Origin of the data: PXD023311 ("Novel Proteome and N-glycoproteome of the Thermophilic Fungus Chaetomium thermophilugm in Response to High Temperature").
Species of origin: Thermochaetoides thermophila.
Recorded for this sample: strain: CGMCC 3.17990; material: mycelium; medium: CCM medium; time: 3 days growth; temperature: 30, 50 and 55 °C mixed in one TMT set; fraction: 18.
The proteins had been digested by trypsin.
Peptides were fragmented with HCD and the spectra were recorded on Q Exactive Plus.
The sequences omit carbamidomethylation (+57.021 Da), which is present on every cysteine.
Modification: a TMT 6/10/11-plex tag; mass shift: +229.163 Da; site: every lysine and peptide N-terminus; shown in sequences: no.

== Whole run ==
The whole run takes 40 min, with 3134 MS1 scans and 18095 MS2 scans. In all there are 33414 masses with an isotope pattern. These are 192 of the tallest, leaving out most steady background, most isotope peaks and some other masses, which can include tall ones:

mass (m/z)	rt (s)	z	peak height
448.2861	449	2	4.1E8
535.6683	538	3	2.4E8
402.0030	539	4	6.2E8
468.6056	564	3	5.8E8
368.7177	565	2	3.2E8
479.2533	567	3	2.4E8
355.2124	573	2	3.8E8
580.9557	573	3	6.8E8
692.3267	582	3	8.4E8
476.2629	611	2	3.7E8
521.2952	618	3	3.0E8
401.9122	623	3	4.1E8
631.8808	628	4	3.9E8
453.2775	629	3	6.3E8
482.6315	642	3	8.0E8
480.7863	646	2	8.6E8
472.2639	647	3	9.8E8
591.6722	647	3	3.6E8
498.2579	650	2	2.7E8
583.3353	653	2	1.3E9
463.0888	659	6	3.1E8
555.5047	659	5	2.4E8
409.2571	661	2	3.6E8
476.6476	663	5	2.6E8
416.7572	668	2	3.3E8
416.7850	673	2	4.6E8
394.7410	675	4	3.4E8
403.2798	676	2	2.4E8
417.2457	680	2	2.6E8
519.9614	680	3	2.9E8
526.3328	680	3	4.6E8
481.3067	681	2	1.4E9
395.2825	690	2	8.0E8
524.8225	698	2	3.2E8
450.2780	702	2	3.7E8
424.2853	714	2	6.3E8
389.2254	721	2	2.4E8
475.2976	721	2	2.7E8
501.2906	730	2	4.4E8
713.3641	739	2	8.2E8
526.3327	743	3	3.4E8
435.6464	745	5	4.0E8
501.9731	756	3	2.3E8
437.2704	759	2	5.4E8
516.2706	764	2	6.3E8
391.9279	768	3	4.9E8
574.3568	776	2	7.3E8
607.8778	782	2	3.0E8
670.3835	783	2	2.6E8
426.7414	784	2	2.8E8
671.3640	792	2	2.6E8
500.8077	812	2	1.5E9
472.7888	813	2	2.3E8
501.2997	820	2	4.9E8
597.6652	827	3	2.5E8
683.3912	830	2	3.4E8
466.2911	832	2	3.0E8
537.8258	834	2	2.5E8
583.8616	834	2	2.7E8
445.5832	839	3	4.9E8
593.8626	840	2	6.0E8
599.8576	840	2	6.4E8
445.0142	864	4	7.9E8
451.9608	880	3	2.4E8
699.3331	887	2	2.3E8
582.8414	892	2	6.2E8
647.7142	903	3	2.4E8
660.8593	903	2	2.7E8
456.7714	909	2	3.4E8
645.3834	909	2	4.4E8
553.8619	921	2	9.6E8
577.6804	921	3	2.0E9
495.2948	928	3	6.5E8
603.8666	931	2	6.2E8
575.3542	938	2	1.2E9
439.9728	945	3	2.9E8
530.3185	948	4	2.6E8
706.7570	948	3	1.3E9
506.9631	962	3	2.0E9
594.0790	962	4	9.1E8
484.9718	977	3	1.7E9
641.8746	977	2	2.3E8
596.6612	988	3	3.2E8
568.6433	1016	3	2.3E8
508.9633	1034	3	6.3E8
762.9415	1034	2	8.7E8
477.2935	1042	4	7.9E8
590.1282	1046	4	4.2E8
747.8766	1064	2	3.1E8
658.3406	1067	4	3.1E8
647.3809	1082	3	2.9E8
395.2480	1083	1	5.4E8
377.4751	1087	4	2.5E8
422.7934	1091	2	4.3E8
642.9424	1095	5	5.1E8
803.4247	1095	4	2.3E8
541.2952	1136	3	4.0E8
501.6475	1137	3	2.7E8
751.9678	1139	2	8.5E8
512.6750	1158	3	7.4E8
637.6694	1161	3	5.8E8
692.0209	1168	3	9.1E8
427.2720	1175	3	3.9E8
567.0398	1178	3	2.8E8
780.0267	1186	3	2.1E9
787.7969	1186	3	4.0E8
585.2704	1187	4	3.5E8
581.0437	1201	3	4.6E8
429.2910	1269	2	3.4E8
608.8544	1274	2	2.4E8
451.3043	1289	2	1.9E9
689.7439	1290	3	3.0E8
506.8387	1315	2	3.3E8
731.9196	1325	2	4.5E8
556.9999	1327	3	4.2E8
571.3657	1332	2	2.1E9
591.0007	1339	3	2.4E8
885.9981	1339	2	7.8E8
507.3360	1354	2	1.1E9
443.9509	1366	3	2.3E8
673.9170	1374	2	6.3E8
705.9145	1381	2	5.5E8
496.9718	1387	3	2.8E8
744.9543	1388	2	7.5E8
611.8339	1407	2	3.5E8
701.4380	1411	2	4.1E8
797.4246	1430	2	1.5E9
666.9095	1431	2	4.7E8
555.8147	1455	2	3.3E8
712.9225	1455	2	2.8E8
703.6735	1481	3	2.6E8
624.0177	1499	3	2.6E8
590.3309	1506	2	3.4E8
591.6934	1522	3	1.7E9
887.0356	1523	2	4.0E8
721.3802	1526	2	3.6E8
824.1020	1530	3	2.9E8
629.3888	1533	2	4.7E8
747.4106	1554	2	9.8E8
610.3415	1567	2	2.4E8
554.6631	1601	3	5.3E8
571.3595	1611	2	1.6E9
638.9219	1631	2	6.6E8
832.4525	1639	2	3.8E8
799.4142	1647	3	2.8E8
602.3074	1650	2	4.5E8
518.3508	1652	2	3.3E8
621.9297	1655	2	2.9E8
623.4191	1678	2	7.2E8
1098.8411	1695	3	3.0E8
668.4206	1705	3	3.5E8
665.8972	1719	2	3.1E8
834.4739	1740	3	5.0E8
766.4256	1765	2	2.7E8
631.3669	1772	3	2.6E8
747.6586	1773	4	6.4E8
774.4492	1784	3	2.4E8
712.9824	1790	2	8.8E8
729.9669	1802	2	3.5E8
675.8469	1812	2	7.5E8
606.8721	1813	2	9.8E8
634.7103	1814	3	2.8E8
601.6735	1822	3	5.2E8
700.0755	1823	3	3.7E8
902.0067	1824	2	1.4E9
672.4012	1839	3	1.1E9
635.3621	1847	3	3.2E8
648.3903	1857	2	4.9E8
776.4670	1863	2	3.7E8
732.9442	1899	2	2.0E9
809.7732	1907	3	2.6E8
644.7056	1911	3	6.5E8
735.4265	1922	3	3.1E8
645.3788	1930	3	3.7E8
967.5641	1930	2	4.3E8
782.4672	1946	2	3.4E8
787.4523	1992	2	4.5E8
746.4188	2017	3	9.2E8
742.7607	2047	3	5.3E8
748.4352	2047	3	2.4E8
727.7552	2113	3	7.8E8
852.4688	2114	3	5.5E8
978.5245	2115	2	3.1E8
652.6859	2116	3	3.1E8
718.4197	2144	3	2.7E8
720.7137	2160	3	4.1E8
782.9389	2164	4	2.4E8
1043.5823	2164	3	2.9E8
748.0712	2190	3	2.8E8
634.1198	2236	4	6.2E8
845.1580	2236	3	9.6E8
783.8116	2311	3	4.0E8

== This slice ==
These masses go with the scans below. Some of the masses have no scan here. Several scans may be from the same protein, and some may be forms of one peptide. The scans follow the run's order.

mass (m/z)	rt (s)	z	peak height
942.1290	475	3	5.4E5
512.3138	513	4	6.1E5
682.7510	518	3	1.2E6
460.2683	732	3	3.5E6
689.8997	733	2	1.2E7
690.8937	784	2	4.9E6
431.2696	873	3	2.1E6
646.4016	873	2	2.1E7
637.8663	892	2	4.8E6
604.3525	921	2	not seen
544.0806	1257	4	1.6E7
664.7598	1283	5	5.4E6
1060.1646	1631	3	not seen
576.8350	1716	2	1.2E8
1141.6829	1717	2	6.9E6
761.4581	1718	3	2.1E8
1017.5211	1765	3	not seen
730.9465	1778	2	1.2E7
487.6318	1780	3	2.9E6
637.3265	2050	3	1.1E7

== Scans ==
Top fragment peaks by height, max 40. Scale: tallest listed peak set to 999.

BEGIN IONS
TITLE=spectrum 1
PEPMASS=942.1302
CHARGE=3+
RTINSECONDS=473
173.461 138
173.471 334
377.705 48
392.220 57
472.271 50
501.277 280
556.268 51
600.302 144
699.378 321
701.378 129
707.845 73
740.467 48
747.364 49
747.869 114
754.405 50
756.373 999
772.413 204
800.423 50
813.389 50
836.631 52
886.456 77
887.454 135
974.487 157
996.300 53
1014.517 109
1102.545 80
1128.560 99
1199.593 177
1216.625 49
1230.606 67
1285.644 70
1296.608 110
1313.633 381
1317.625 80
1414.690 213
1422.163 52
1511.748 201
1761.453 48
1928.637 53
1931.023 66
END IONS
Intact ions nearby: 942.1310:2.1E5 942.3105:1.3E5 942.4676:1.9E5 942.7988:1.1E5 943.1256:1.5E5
Candidate sequences:
  QNQTANQNANPPSQQSSTPTPGATR (prob. 0.99)
From: RRM domain-containing protein (CTHT_0002050, G0RZ83, Chaetomium thermophilum)
Fragment matches:
m/z 472.27: b2
m/z 501.28: y5
m/z 699.38: y7
m/z 701.38: b4
m/z 707.85: y14(2+)
m/z 747.36: y15-18(2+)
m/z 747.87: y15-17(2+)
m/z 754.41: b5-18
m/z 756.37: y15(2+)
m/z 772.41: b5
m/z 800.42: y8
m/z 813.39: y16(2+)
m/z 886.46: b6
m/z 887.45: y9
m/z 974.49: y10
m/z 1014.52: b7
m/z 1102.55: y11
m/z 1128.56: b8
m/z 1199.59: b9
m/z 1230.61: y12
m/z 1285.64: a10
m/z 1296.61: b10-17
m/z 1313.63: b10
m/z 1317.63: y13
m/z 1414.69: y14
m/z 1511.75: y15

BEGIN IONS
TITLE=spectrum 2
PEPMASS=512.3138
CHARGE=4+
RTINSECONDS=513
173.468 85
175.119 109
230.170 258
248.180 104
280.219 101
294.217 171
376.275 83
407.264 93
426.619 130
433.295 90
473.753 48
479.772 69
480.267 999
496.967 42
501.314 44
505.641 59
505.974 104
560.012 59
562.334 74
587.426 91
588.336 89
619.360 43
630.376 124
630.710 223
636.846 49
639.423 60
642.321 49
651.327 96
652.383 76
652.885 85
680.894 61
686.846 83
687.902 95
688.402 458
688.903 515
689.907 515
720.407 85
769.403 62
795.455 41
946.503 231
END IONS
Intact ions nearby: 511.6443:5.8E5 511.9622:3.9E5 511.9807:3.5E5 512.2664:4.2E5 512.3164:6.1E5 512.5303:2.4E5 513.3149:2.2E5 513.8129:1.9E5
Candidate sequences:
  GPAQGEPKPKPPR (prob. 0.90)
From: Ribosomal protein S15-like protein (CTHT_0006540, G0RYF8, Chaetomium thermophilum)
Fragment matches:
m/z 175.12: y1
m/z 230.17: tag ion
m/z 426.62: y7(3+)
m/z 560.01: b10(3+)
m/z 639.42: y7(2+)
m/z 769.40: b6

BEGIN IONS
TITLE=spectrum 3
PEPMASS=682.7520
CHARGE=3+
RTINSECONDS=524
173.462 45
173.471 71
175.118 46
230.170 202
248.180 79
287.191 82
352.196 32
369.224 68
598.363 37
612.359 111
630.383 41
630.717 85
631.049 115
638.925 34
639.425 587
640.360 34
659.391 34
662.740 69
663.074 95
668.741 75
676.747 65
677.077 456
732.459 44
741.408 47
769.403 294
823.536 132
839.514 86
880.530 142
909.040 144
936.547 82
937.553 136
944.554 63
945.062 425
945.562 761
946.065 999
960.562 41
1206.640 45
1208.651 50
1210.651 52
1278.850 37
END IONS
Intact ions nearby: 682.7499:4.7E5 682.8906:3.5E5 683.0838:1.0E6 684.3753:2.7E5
Same neutral mass as scan 2, at another charge and at about the same time. The peaks in common include that scan's b6, y1 and y7(2+).
Candidate sequences:
  GPAQGEPKPKPPR (prob. 0.99)
From: Ribosomal protein S15-like protein (CTHT_0006540, G0RYF8, Chaetomium thermophilum)
Fragment matches:
m/z 175.12: y1
m/z 230.17: tag ion
m/z 287.19: b1
m/z 352.20: y3-17
m/z 369.22: y3
m/z 612.36: b8(2+)
m/z 639.43: y7(2+)
m/z 640.36: b5
m/z 676.75: prec-18(3+)
m/z 677.08: prec-17(3+)
m/z 732.46: y9(2+)
m/z 741.41: a6
m/z 769.40: b6
m/z 823.54: y5
m/z 839.51: b10(2+)
m/z 880.53: y12(2+)

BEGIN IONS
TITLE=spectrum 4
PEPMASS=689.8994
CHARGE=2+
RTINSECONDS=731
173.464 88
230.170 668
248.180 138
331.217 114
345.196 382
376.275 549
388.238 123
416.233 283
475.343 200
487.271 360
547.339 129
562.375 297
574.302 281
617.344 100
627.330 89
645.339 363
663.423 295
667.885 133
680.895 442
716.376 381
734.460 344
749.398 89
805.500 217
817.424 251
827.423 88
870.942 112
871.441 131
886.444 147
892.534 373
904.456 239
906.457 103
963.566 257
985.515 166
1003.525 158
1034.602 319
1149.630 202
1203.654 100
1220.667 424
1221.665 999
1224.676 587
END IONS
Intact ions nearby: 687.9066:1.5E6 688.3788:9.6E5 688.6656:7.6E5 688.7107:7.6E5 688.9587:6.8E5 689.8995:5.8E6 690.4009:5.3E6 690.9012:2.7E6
Candidate sequences:
  DAASAATSVK (prob. 0.99)
From: General negative regulator of transcription subunit 4 (CTHT_0043390, G0S8U0, Chaetomium thermophilum)
Fragment matches:
m/z 230.17: tag ion
m/z 345.20: b1
m/z 376.28: y1
m/z 388.24: a2
m/z 416.23: b2
m/z 475.34: y2
m/z 487.27: b3
m/z 562.38: y3
m/z 574.30: b4
m/z 617.34: a5
m/z 627.33: b5-18
m/z 645.34: b5
m/z 663.42: y4
m/z 680.90: prec-18(2+)
m/z 716.38: b6
m/z 734.46: y5
m/z 805.50: y6
m/z 817.42: b7
m/z 886.44: b8-18
m/z 892.53: y7
m/z 904.46: b8
m/z 963.57: y8
m/z 985.52: b9-18
m/z 1003.53: b9
m/z 1034.60: y9

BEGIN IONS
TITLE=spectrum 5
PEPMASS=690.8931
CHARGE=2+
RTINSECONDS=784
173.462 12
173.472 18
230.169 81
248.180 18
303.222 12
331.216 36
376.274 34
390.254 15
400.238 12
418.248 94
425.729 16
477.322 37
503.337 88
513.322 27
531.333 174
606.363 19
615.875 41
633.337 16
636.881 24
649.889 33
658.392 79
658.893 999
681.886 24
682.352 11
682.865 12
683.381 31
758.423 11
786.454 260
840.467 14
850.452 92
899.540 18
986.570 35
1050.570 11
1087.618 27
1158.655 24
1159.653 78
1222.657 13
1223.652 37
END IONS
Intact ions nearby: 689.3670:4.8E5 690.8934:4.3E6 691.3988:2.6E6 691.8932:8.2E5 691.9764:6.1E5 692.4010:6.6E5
Candidate sequences:
  TSIPM(+15.99)ETK (prob. 0.99)
From: hydroxymethylglutaryl-CoA lyase (CTHT_0015700, G0S221, Chaetomium thermophilum)
Fragment matches:
m/z 230.17: tag ion
m/z 303.22: a1
m/z 331.22: b1
m/z 376.27: y1
m/z 390.25: a2
m/z 400.24: b2-18
m/z 418.25: b2
m/z 425.73: y5(2+)
m/z 477.32: y2
m/z 503.34: a3
m/z 513.32: b3-18
m/z 531.33: b3
m/z 606.36: y3
m/z 658.89: prec-64(2+)
m/z 681.89: prec-18(2+)
m/z 786.45: y5-64
m/z 840.47: b6-64
m/z 850.45: y5
m/z 899.54: y6-64
m/z 986.57: y7-64
m/z 1050.57: y7

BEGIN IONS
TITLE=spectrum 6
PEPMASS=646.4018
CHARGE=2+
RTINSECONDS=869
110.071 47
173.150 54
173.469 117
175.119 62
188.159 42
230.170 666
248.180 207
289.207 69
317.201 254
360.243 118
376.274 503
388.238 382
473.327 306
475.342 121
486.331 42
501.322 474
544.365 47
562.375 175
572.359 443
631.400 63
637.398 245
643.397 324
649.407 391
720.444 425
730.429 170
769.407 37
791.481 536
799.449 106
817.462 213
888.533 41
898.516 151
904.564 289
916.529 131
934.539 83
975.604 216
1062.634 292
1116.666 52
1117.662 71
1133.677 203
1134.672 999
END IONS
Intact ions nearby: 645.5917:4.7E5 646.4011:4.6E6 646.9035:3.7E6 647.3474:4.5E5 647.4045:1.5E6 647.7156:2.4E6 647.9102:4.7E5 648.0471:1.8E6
Candidate sequences:
  SALAASSVK (prob. 0.99)
From: Glycerol-3-phosphate O-acyltransferase-like protein (CTHT_0041240, G0SA73, Chaetomium thermophilum)
Fragment matches:
m/z 230.17: tag ion
m/z 289.21: a1
m/z 317.20: b1
m/z 360.24: a2
m/z 376.27: y1
m/z 388.24: b2
m/z 473.33: a3
m/z 475.34: y2
m/z 501.32: b3
m/z 544.37: y3-18
m/z 562.38: y3
m/z 572.36: b4
m/z 631.40: y4-18
m/z 637.40: prec-18(2+)
m/z 643.40: b5
m/z 649.41: y4
m/z 720.44: y5
m/z 730.43: b6
m/z 791.48: y6
m/z 799.45: b7-18
m/z 817.46: b7
m/z 888.53: a8
m/z 898.52: b8-18
m/z 904.56: y7
m/z 916.53: b8
m/z 975.60: y8

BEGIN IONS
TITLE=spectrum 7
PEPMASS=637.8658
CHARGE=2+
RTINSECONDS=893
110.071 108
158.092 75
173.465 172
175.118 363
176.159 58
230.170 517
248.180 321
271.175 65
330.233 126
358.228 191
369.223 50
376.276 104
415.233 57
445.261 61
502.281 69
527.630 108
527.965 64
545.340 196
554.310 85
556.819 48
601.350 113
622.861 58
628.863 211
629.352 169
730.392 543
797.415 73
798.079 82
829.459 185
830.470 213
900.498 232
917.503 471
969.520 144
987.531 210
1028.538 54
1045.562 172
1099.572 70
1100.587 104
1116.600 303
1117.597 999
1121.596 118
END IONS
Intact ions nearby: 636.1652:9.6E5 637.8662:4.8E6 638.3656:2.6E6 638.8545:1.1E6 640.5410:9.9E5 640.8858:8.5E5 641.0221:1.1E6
Candidate sequences:
  QSGVEVASLR (prob. 0.99)
From: F-box domain-containing protein (CTHT_0019790, G0S361, Chaetomium thermophilum)
Fragment matches:
m/z 158.09: y1-17
m/z 175.12: y1
m/z 230.17: tag ion
m/z 271.18: y2-17
m/z 330.23: a1
m/z 358.23: b1
m/z 445.26: b2
m/z 502.28: b3
m/z 545.34: y5
m/z 601.35: b4
m/z 628.86: prec-18(2+)
m/z 629.35: prec-17(2+)
m/z 730.39: b5
m/z 829.46: b6
m/z 830.47: y8
m/z 900.50: b7
m/z 917.50: y9
m/z 969.52: b8-18
m/z 987.53: b8

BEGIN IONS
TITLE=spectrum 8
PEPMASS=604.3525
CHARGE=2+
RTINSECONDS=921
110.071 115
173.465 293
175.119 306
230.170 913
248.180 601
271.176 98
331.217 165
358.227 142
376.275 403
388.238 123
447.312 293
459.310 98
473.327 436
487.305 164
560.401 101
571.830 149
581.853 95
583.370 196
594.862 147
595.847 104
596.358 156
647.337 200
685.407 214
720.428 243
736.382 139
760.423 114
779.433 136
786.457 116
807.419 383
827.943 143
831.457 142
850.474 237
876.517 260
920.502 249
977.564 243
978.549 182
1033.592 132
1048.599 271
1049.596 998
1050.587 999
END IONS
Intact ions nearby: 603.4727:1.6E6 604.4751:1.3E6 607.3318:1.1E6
Candidate sequences:
  QAYSGAIIR (prob. 0.99)
From: F-box domain-containing protein (CTHT_0019790, G0S361, Chaetomium thermophilum)
Fragment matches:
m/z 175.12: y1
m/z 230.17: tag ion
m/z 271.18: y2-17
m/z 358.23: b1
m/z 736.38: b5
m/z 779.43: y7
m/z 807.42: b6
m/z 850.47: y8
m/z 920.50: b7
m/z 1033.59: b8
Apparently also in the isolation window: TGVCIAK, charge 2, m/z 603.87; its peaks: y1 376.28, b2 388.24, y2 447.31, b3 487.31, b4 647.34, y4 720.43, b5 760.42, b6 831.46, y6 876.52

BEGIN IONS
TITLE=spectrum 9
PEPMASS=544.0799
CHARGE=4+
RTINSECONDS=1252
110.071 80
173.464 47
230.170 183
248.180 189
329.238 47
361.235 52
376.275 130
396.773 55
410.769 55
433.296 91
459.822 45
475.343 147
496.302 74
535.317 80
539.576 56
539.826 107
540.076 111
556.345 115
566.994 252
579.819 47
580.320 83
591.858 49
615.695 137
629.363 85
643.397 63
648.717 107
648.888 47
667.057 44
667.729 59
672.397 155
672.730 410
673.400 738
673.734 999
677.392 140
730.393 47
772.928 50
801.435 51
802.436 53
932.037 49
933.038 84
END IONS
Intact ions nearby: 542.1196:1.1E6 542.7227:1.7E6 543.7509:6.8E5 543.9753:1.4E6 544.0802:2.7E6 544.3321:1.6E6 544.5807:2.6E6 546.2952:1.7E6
Candidate sequences: no confident match

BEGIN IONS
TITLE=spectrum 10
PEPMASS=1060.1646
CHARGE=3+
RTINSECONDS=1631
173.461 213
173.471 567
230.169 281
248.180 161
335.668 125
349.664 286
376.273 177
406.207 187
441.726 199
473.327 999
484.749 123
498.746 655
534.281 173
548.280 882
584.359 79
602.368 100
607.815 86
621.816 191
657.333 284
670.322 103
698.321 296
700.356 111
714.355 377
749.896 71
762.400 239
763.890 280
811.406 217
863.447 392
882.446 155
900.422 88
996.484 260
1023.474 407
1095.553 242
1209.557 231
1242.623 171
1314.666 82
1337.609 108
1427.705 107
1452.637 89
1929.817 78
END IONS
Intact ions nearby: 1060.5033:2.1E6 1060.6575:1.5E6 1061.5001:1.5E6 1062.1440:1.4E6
Candidate sequences:
  GCGGHIANVFANVAEDQWCTCEPK (prob. 0.99)
From: Uncharacterized protein (CTHT_0024560, G0S5E9, Chaetomium thermophilum)
Fragment matches:
m/z 230.17: tag ion
m/z 349.66: b5(2+)
m/z 376.27: y1
m/z 406.21: b6(2+)
m/z 441.73: b7(2+)
m/z 473.33: y2
m/z 498.75: b8(2+)
m/z 548.28: b9(2+)
m/z 584.36: y3-18
m/z 602.37: y3
m/z 621.82: b10(2+)
m/z 657.33: b11(2+)
m/z 670.32: a5
m/z 698.32: b5
m/z 714.36: b12(2+)
m/z 762.40: y4
m/z 763.89: b13(2+)
m/z 811.41: b6
m/z 863.45: y5
m/z 882.45: b7
m/z 996.48: b8
m/z 1023.47: y6
m/z 1095.55: b9
m/z 1209.56: y7
m/z 1242.62: b10
m/z 1337.61: y8
m/z 1427.71: b12
m/z 1452.64: y9

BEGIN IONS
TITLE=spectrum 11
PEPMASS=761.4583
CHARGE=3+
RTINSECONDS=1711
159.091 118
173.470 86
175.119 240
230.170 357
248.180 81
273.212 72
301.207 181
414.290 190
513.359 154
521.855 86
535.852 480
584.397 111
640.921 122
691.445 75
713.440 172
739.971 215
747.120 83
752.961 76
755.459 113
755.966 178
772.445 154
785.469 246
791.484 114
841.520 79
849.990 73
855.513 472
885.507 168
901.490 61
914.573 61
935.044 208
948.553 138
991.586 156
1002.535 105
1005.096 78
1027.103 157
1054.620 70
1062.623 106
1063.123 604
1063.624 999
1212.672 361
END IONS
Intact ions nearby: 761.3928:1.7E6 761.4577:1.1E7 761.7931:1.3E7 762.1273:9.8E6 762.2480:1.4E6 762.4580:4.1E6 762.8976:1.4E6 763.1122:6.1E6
Candidate sequences:
  ALVAEKPLTEAQWLVR (prob. 0.99)
From: Alternative oxidase (CTHT_0031430, G0S4L5, Chaetomium thermophilum)
Fragment matches:
m/z 159.09: immonium W
m/z 175.12: y1
m/z 230.17: tag ion
m/z 273.21: a1
m/z 301.21: b1
m/z 414.29: b2
m/z 513.36: b3
m/z 535.85: b6(2+)
m/z 584.40: b4
m/z 640.92: b8(2+)
m/z 691.45: b9(2+)
m/z 713.44: b5
m/z 755.46: prec-18(3+)
m/z 755.97: b10(2+)
m/z 772.45: y6
m/z 785.47: y11(2+)
m/z 791.48: b11(2+)
m/z 849.99: y12(2+)
m/z 855.51: b12(2+)
m/z 885.51: y13(2+)
m/z 901.49: y7
m/z 935.04: y14(2+)
m/z 948.55: b13(2+)
m/z 991.59: y15(2+)
m/z 1002.54: y8
m/z 1005.10: b14(2+)
m/z 1054.62: b15(2+)
m/z 1212.67: y10

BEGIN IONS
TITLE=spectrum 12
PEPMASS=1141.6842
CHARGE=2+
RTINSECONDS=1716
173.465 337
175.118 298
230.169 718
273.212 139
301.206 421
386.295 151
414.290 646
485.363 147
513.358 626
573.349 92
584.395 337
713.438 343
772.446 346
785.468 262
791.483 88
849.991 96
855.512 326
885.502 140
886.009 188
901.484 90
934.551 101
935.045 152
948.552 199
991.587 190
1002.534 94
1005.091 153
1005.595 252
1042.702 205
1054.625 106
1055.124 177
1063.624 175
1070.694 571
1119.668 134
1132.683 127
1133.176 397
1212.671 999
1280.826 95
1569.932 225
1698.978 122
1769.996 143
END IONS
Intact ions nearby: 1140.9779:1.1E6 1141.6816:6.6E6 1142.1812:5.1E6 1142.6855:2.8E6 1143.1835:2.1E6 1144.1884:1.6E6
Same neutral mass as scan 11, in a different charge state and at about the same time. The peaks in common include scan 11's y7, y8, y10, y11(2+), y12(2+), y13(2+), y14(2+) and y15(2+).
Candidate sequences:
  ALVAEKPLTEAQWLVR (prob. 0.99)
From: Alternative oxidase (CTHT_0031430, G0S4L5, Chaetomium thermophilum)
Fragment matches:
m/z 175.12: y1
m/z 230.17: tag ion
m/z 273.21: a1
m/z 301.21: b1
m/z 386.30: a2
m/z 414.29: b2
m/z 485.36: a3
m/z 513.36: b3
m/z 573.35: y4
m/z 584.40: b4
m/z 713.44: b5
m/z 772.45: y6
m/z 785.47: y11(2+)
m/z 791.48: b11(2+)
m/z 849.99: y12(2+)
m/z 855.51: b12(2+)
m/z 885.50: y13(2+)
m/z 886.01: y13(2+) M+1
m/z 901.48: y7
m/z 935.05: y14(2+)
m/z 948.55: b13(2+)
m/z 991.59: y15(2+)
m/z 1002.53: y8
m/z 1005.09: b14(2+)
m/z 1005.60: b14(2+) M+1
m/z 1042.70: a6
m/z 1054.63: b15(2+)
m/z 1055.12: b15(2+) M+1
m/z 1070.69: b6
m/z 1132.68: prec-18(2+)
m/z 1133.18: prec-17(2+)
m/z 1212.67: y10
m/z 1280.83: b8
m/z 1569.93: y11
m/z 1698.98: y12
m/z 1770.00: y13

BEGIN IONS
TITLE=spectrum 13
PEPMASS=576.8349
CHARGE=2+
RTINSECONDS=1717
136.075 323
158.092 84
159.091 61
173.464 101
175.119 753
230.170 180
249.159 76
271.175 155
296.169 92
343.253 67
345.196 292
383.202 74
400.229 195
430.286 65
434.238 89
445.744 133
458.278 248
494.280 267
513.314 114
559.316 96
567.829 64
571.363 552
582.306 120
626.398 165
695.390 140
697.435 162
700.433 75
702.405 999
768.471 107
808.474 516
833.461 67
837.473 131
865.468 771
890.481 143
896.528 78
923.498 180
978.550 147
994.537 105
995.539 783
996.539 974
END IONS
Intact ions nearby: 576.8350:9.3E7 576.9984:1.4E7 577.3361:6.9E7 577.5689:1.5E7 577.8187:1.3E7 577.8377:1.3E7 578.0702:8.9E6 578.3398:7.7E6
Candidate sequences:
  DLIMYIR (prob. 0.99)
From: Alternative oxidase (CTHT_0031430, G0S4L5, Chaetomium thermophilum)
Fragment matches:
m/z 136.08: immonium Y
m/z 158.09: y1-17
m/z 175.12: y1
m/z 230.17: tag ion
m/z 271.18: y2-17
m/z 345.20: b1
m/z 430.29: a2
m/z 434.24: y3-17
m/z 458.28: b2
m/z 567.83: prec-18(2+)
m/z 571.36: b3
m/z 582.31: y4
m/z 695.39: y5
m/z 702.41: b4
m/z 808.47: y6
m/z 837.47: a5
m/z 865.47: b5
m/z 978.55: b6
Apparently also in the isolation window: TYPLEGAAALLPQR, charge 3, m/z 577.00; its peaks: y3 400.23, b2 494.28, y4 513.31, y5 626.40, y6 697.44, y7 768.47, b5 833.46, b6 890.48, y9 896.53

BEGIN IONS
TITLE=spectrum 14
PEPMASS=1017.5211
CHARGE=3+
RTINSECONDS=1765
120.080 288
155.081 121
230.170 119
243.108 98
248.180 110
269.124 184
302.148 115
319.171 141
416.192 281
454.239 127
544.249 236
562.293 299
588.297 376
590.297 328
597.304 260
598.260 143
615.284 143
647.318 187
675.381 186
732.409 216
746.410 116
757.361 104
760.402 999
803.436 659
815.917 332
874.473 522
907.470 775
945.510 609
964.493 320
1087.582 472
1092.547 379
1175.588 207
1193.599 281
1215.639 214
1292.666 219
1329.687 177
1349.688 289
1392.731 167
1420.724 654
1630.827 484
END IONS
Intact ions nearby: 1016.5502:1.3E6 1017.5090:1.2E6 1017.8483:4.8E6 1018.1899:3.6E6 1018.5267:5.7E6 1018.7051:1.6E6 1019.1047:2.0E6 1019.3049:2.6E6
Candidate sequences:
  GSTDGLFGQTVGAPGFNQAAAAGALGSVGSR (prob. 0.99)
From: General negative regulator of transcription subunit 4 (CTHT_0043390, G0S8U0, Chaetomium thermophilum)
Fragment matches:
m/z 120.08: immonium F
m/z 155.08: internal PG
m/z 230.17: tag ion
m/z 243.11: internal NQ
m/z 302.15: y3-17
m/z 319.17: y3
m/z 416.19: internal PGFN
m/z 544.25: internal PGFNQ
m/z 562.29: y6
m/z 590.30: b4
m/z 615.28: internal PGFNQA
m/z 647.32: b5
m/z 675.38: y7
m/z 732.41: a6
m/z 746.41: y8
m/z 760.40: b6
m/z 803.44: y9
m/z 815.92: y18(2+)
m/z 874.47: y10
m/z 907.47: b7
m/z 945.51: y11
m/z 964.49: b8
m/z 1087.58: y13
m/z 1092.55: b9
m/z 1175.59: b10-18
m/z 1193.60: b10
m/z 1215.64: y14
m/z 1292.67: b11
m/z 1329.69: y15
m/z 1349.69: b12
m/z 1392.73: a13
m/z 1420.72: b13
m/z 1630.83: y18

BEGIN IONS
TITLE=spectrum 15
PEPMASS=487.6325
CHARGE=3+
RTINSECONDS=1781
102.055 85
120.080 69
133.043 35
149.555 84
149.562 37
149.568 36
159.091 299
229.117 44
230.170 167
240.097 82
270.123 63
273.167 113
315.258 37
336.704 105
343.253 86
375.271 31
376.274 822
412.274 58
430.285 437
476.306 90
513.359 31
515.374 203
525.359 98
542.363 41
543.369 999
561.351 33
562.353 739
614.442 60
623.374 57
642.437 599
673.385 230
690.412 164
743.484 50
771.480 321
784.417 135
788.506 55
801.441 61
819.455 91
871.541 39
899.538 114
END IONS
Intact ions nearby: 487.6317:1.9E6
Candidate sequences:
  LSIVEQWK (prob. 0.99)
From: Oxidation resistance protein 1 (CTHT_0048460, G0SB07, Chaetomium thermophilum)
Fragment matches:
m/z 102.06: immonium E
m/z 159.09: immonium W
m/z 229.12: internal VE
m/z 230.17: tag ion
m/z 273.17: y2-17(2+)
m/z 315.26: a1
m/z 343.25: b1
m/z 376.27: y1
m/z 412.27: b2-18
m/z 430.29: b2
m/z 515.37: a3
m/z 525.36: b3-18
m/z 543.37: b3
m/z 562.35: y2
m/z 614.44: a4
m/z 642.44: b4
m/z 673.39: y3-17
m/z 690.41: y3
m/z 743.48: a5
m/z 771.48: b5
m/z 801.44: y4-18
m/z 819.46: y4
m/z 871.54: a6
m/z 899.54: b6

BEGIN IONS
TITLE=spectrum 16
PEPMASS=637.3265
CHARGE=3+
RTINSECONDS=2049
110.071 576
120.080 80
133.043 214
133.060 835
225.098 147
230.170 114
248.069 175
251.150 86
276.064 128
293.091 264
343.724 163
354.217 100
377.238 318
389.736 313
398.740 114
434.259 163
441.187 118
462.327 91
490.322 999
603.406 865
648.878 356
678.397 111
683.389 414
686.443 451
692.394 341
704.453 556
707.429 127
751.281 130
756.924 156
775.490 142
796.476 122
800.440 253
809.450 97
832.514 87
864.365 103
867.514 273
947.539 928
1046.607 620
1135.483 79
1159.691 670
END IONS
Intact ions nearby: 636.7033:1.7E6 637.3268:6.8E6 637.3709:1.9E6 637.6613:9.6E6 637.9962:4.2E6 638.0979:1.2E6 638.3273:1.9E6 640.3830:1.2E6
Candidate sequences:
  FIITAGDVIHSFSCN (prob. 0.99)
From: Cytochrome c oxidase subunit 2 (CTHT_m000310, G1DJA1, Chaetomium thermophilum)
Fragment matches:
m/z 110.07: immonium H
m/z 120.08: immonium F
m/z 133.04: immonium C(cam)
m/z 133.06: y1
m/z 225.10: internal HS
m/z 230.17: tag ion
m/z 248.07: internal SC
m/z 251.15: internal IH
m/z 276.06: y2-17
m/z 293.09: y2
m/z 377.24: b1
m/z 462.33: a2
m/z 490.32: b2
m/z 603.41: b3
m/z 648.88: b10(2+)
m/z 683.39: b11-18(2+)
m/z 686.44: b4-18
m/z 692.39: b11(2+)
m/z 704.45: b4
m/z 751.28: y6
m/z 756.92: b12-18(2+)
m/z 775.49: b5
m/z 800.44: b13-18(2+)
m/z 809.45: b13(2+)
m/z 832.51: b6
m/z 864.37: y7
m/z 947.54: b7
m/z 1046.61: b8
m/z 1135.48: y10
m/z 1159.69: b9

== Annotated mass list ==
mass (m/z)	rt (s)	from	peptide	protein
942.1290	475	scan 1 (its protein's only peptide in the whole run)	QNQTANQNANPPSQQSSTPTPGATR	RRM domain-containing protein (G0RZ83) (rests on one peptide)
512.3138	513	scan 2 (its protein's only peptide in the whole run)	GPAQGEPKPKPPR	Ribosomal protein S15-like protein (G0RYF8) (rests on one peptide)
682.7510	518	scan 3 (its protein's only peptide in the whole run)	GPAQGEPKPKPPR	Ribosomal protein S15-like protein (G0RYF8) (rests on one peptide)
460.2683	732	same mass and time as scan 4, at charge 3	DAASAATSVK	General negative regulator of transcription subunit 4 (G0S8U0)
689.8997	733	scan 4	DAASAATSVK	General negative regulator of transcription subunit 4 (G0S8U0)
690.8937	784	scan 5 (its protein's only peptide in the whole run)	TSIPM(+15.99)ETK	hydroxymethylglutaryl-CoA lyase (G0S221) (rests on one peptide)
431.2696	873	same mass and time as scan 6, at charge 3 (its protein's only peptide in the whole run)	SALAASSVK	Glycerol-3-phosphate O-acyltransferase-like protein (G0SA73) (rests on one peptide)
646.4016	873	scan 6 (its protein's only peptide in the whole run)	SALAASSVK	Glycerol-3-phosphate O-acyltransferase-like protein (G0SA73) (rests on one peptide)
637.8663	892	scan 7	QSGVEVASLR	F-box domain-containing protein (G0S361)
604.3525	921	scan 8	QAYSGAIIR	F-box domain-containing protein (G0S361)
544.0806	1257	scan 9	unknown	-
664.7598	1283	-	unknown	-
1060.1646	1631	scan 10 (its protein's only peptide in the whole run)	GCGGHIANVFANVAEDQWCTCEPK	Uncharacterized protein (G0S5E9) (rests on one peptide)
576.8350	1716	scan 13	DLIMYIR	Alternative oxidase (G0S4L5)
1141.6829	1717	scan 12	ALVAEKPLTEAQWLVR	Alternative oxidase (G0S4L5)
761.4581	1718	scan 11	ALVAEKPLTEAQWLVR	Alternative oxidase (G0S4L5)
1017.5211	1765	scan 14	GSTDGLFGQTVGAPGFNQAAAAGALGSVGSR	General negative regulator of transcription subunit 4 (G0S8U0)
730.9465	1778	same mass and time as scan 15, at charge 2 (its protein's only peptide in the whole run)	LSIVEQWK	Oxidation resistance protein 1 (G0SB07) (rests on one peptide)
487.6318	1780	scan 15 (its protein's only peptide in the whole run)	LSIVEQWK	Oxidation resistance protein 1 (G0SB07) (rests on one peptide)
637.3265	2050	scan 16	FIITAGDVIHSFSCN	Cytochrome c oxidase subunit 2 (G1DJA1)

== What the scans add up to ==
- Scans 4 and 14: 2 peptides of General negative regulator of transcription subunit 4 (CTHT_0043390, G0S8U0, Chaetomium thermophilum). These scans cover residues 485-515 and 562-571 of its 1709 residues.
- Scans 7 and 8: 2 peptides of F-box domain-containing protein (CTHT_0019790, G0S361, Chaetomium thermophilum). These scans cover residues 568-577 and 837-845 of its 1033 residues.
- Scans 11, 12 and 13: 2 peptides of Alternative oxidase (CTHT_0031430, G0S4L5, Chaetomium thermophilum). These scans cover residues 6-21 and 164-170 of its 221 residues.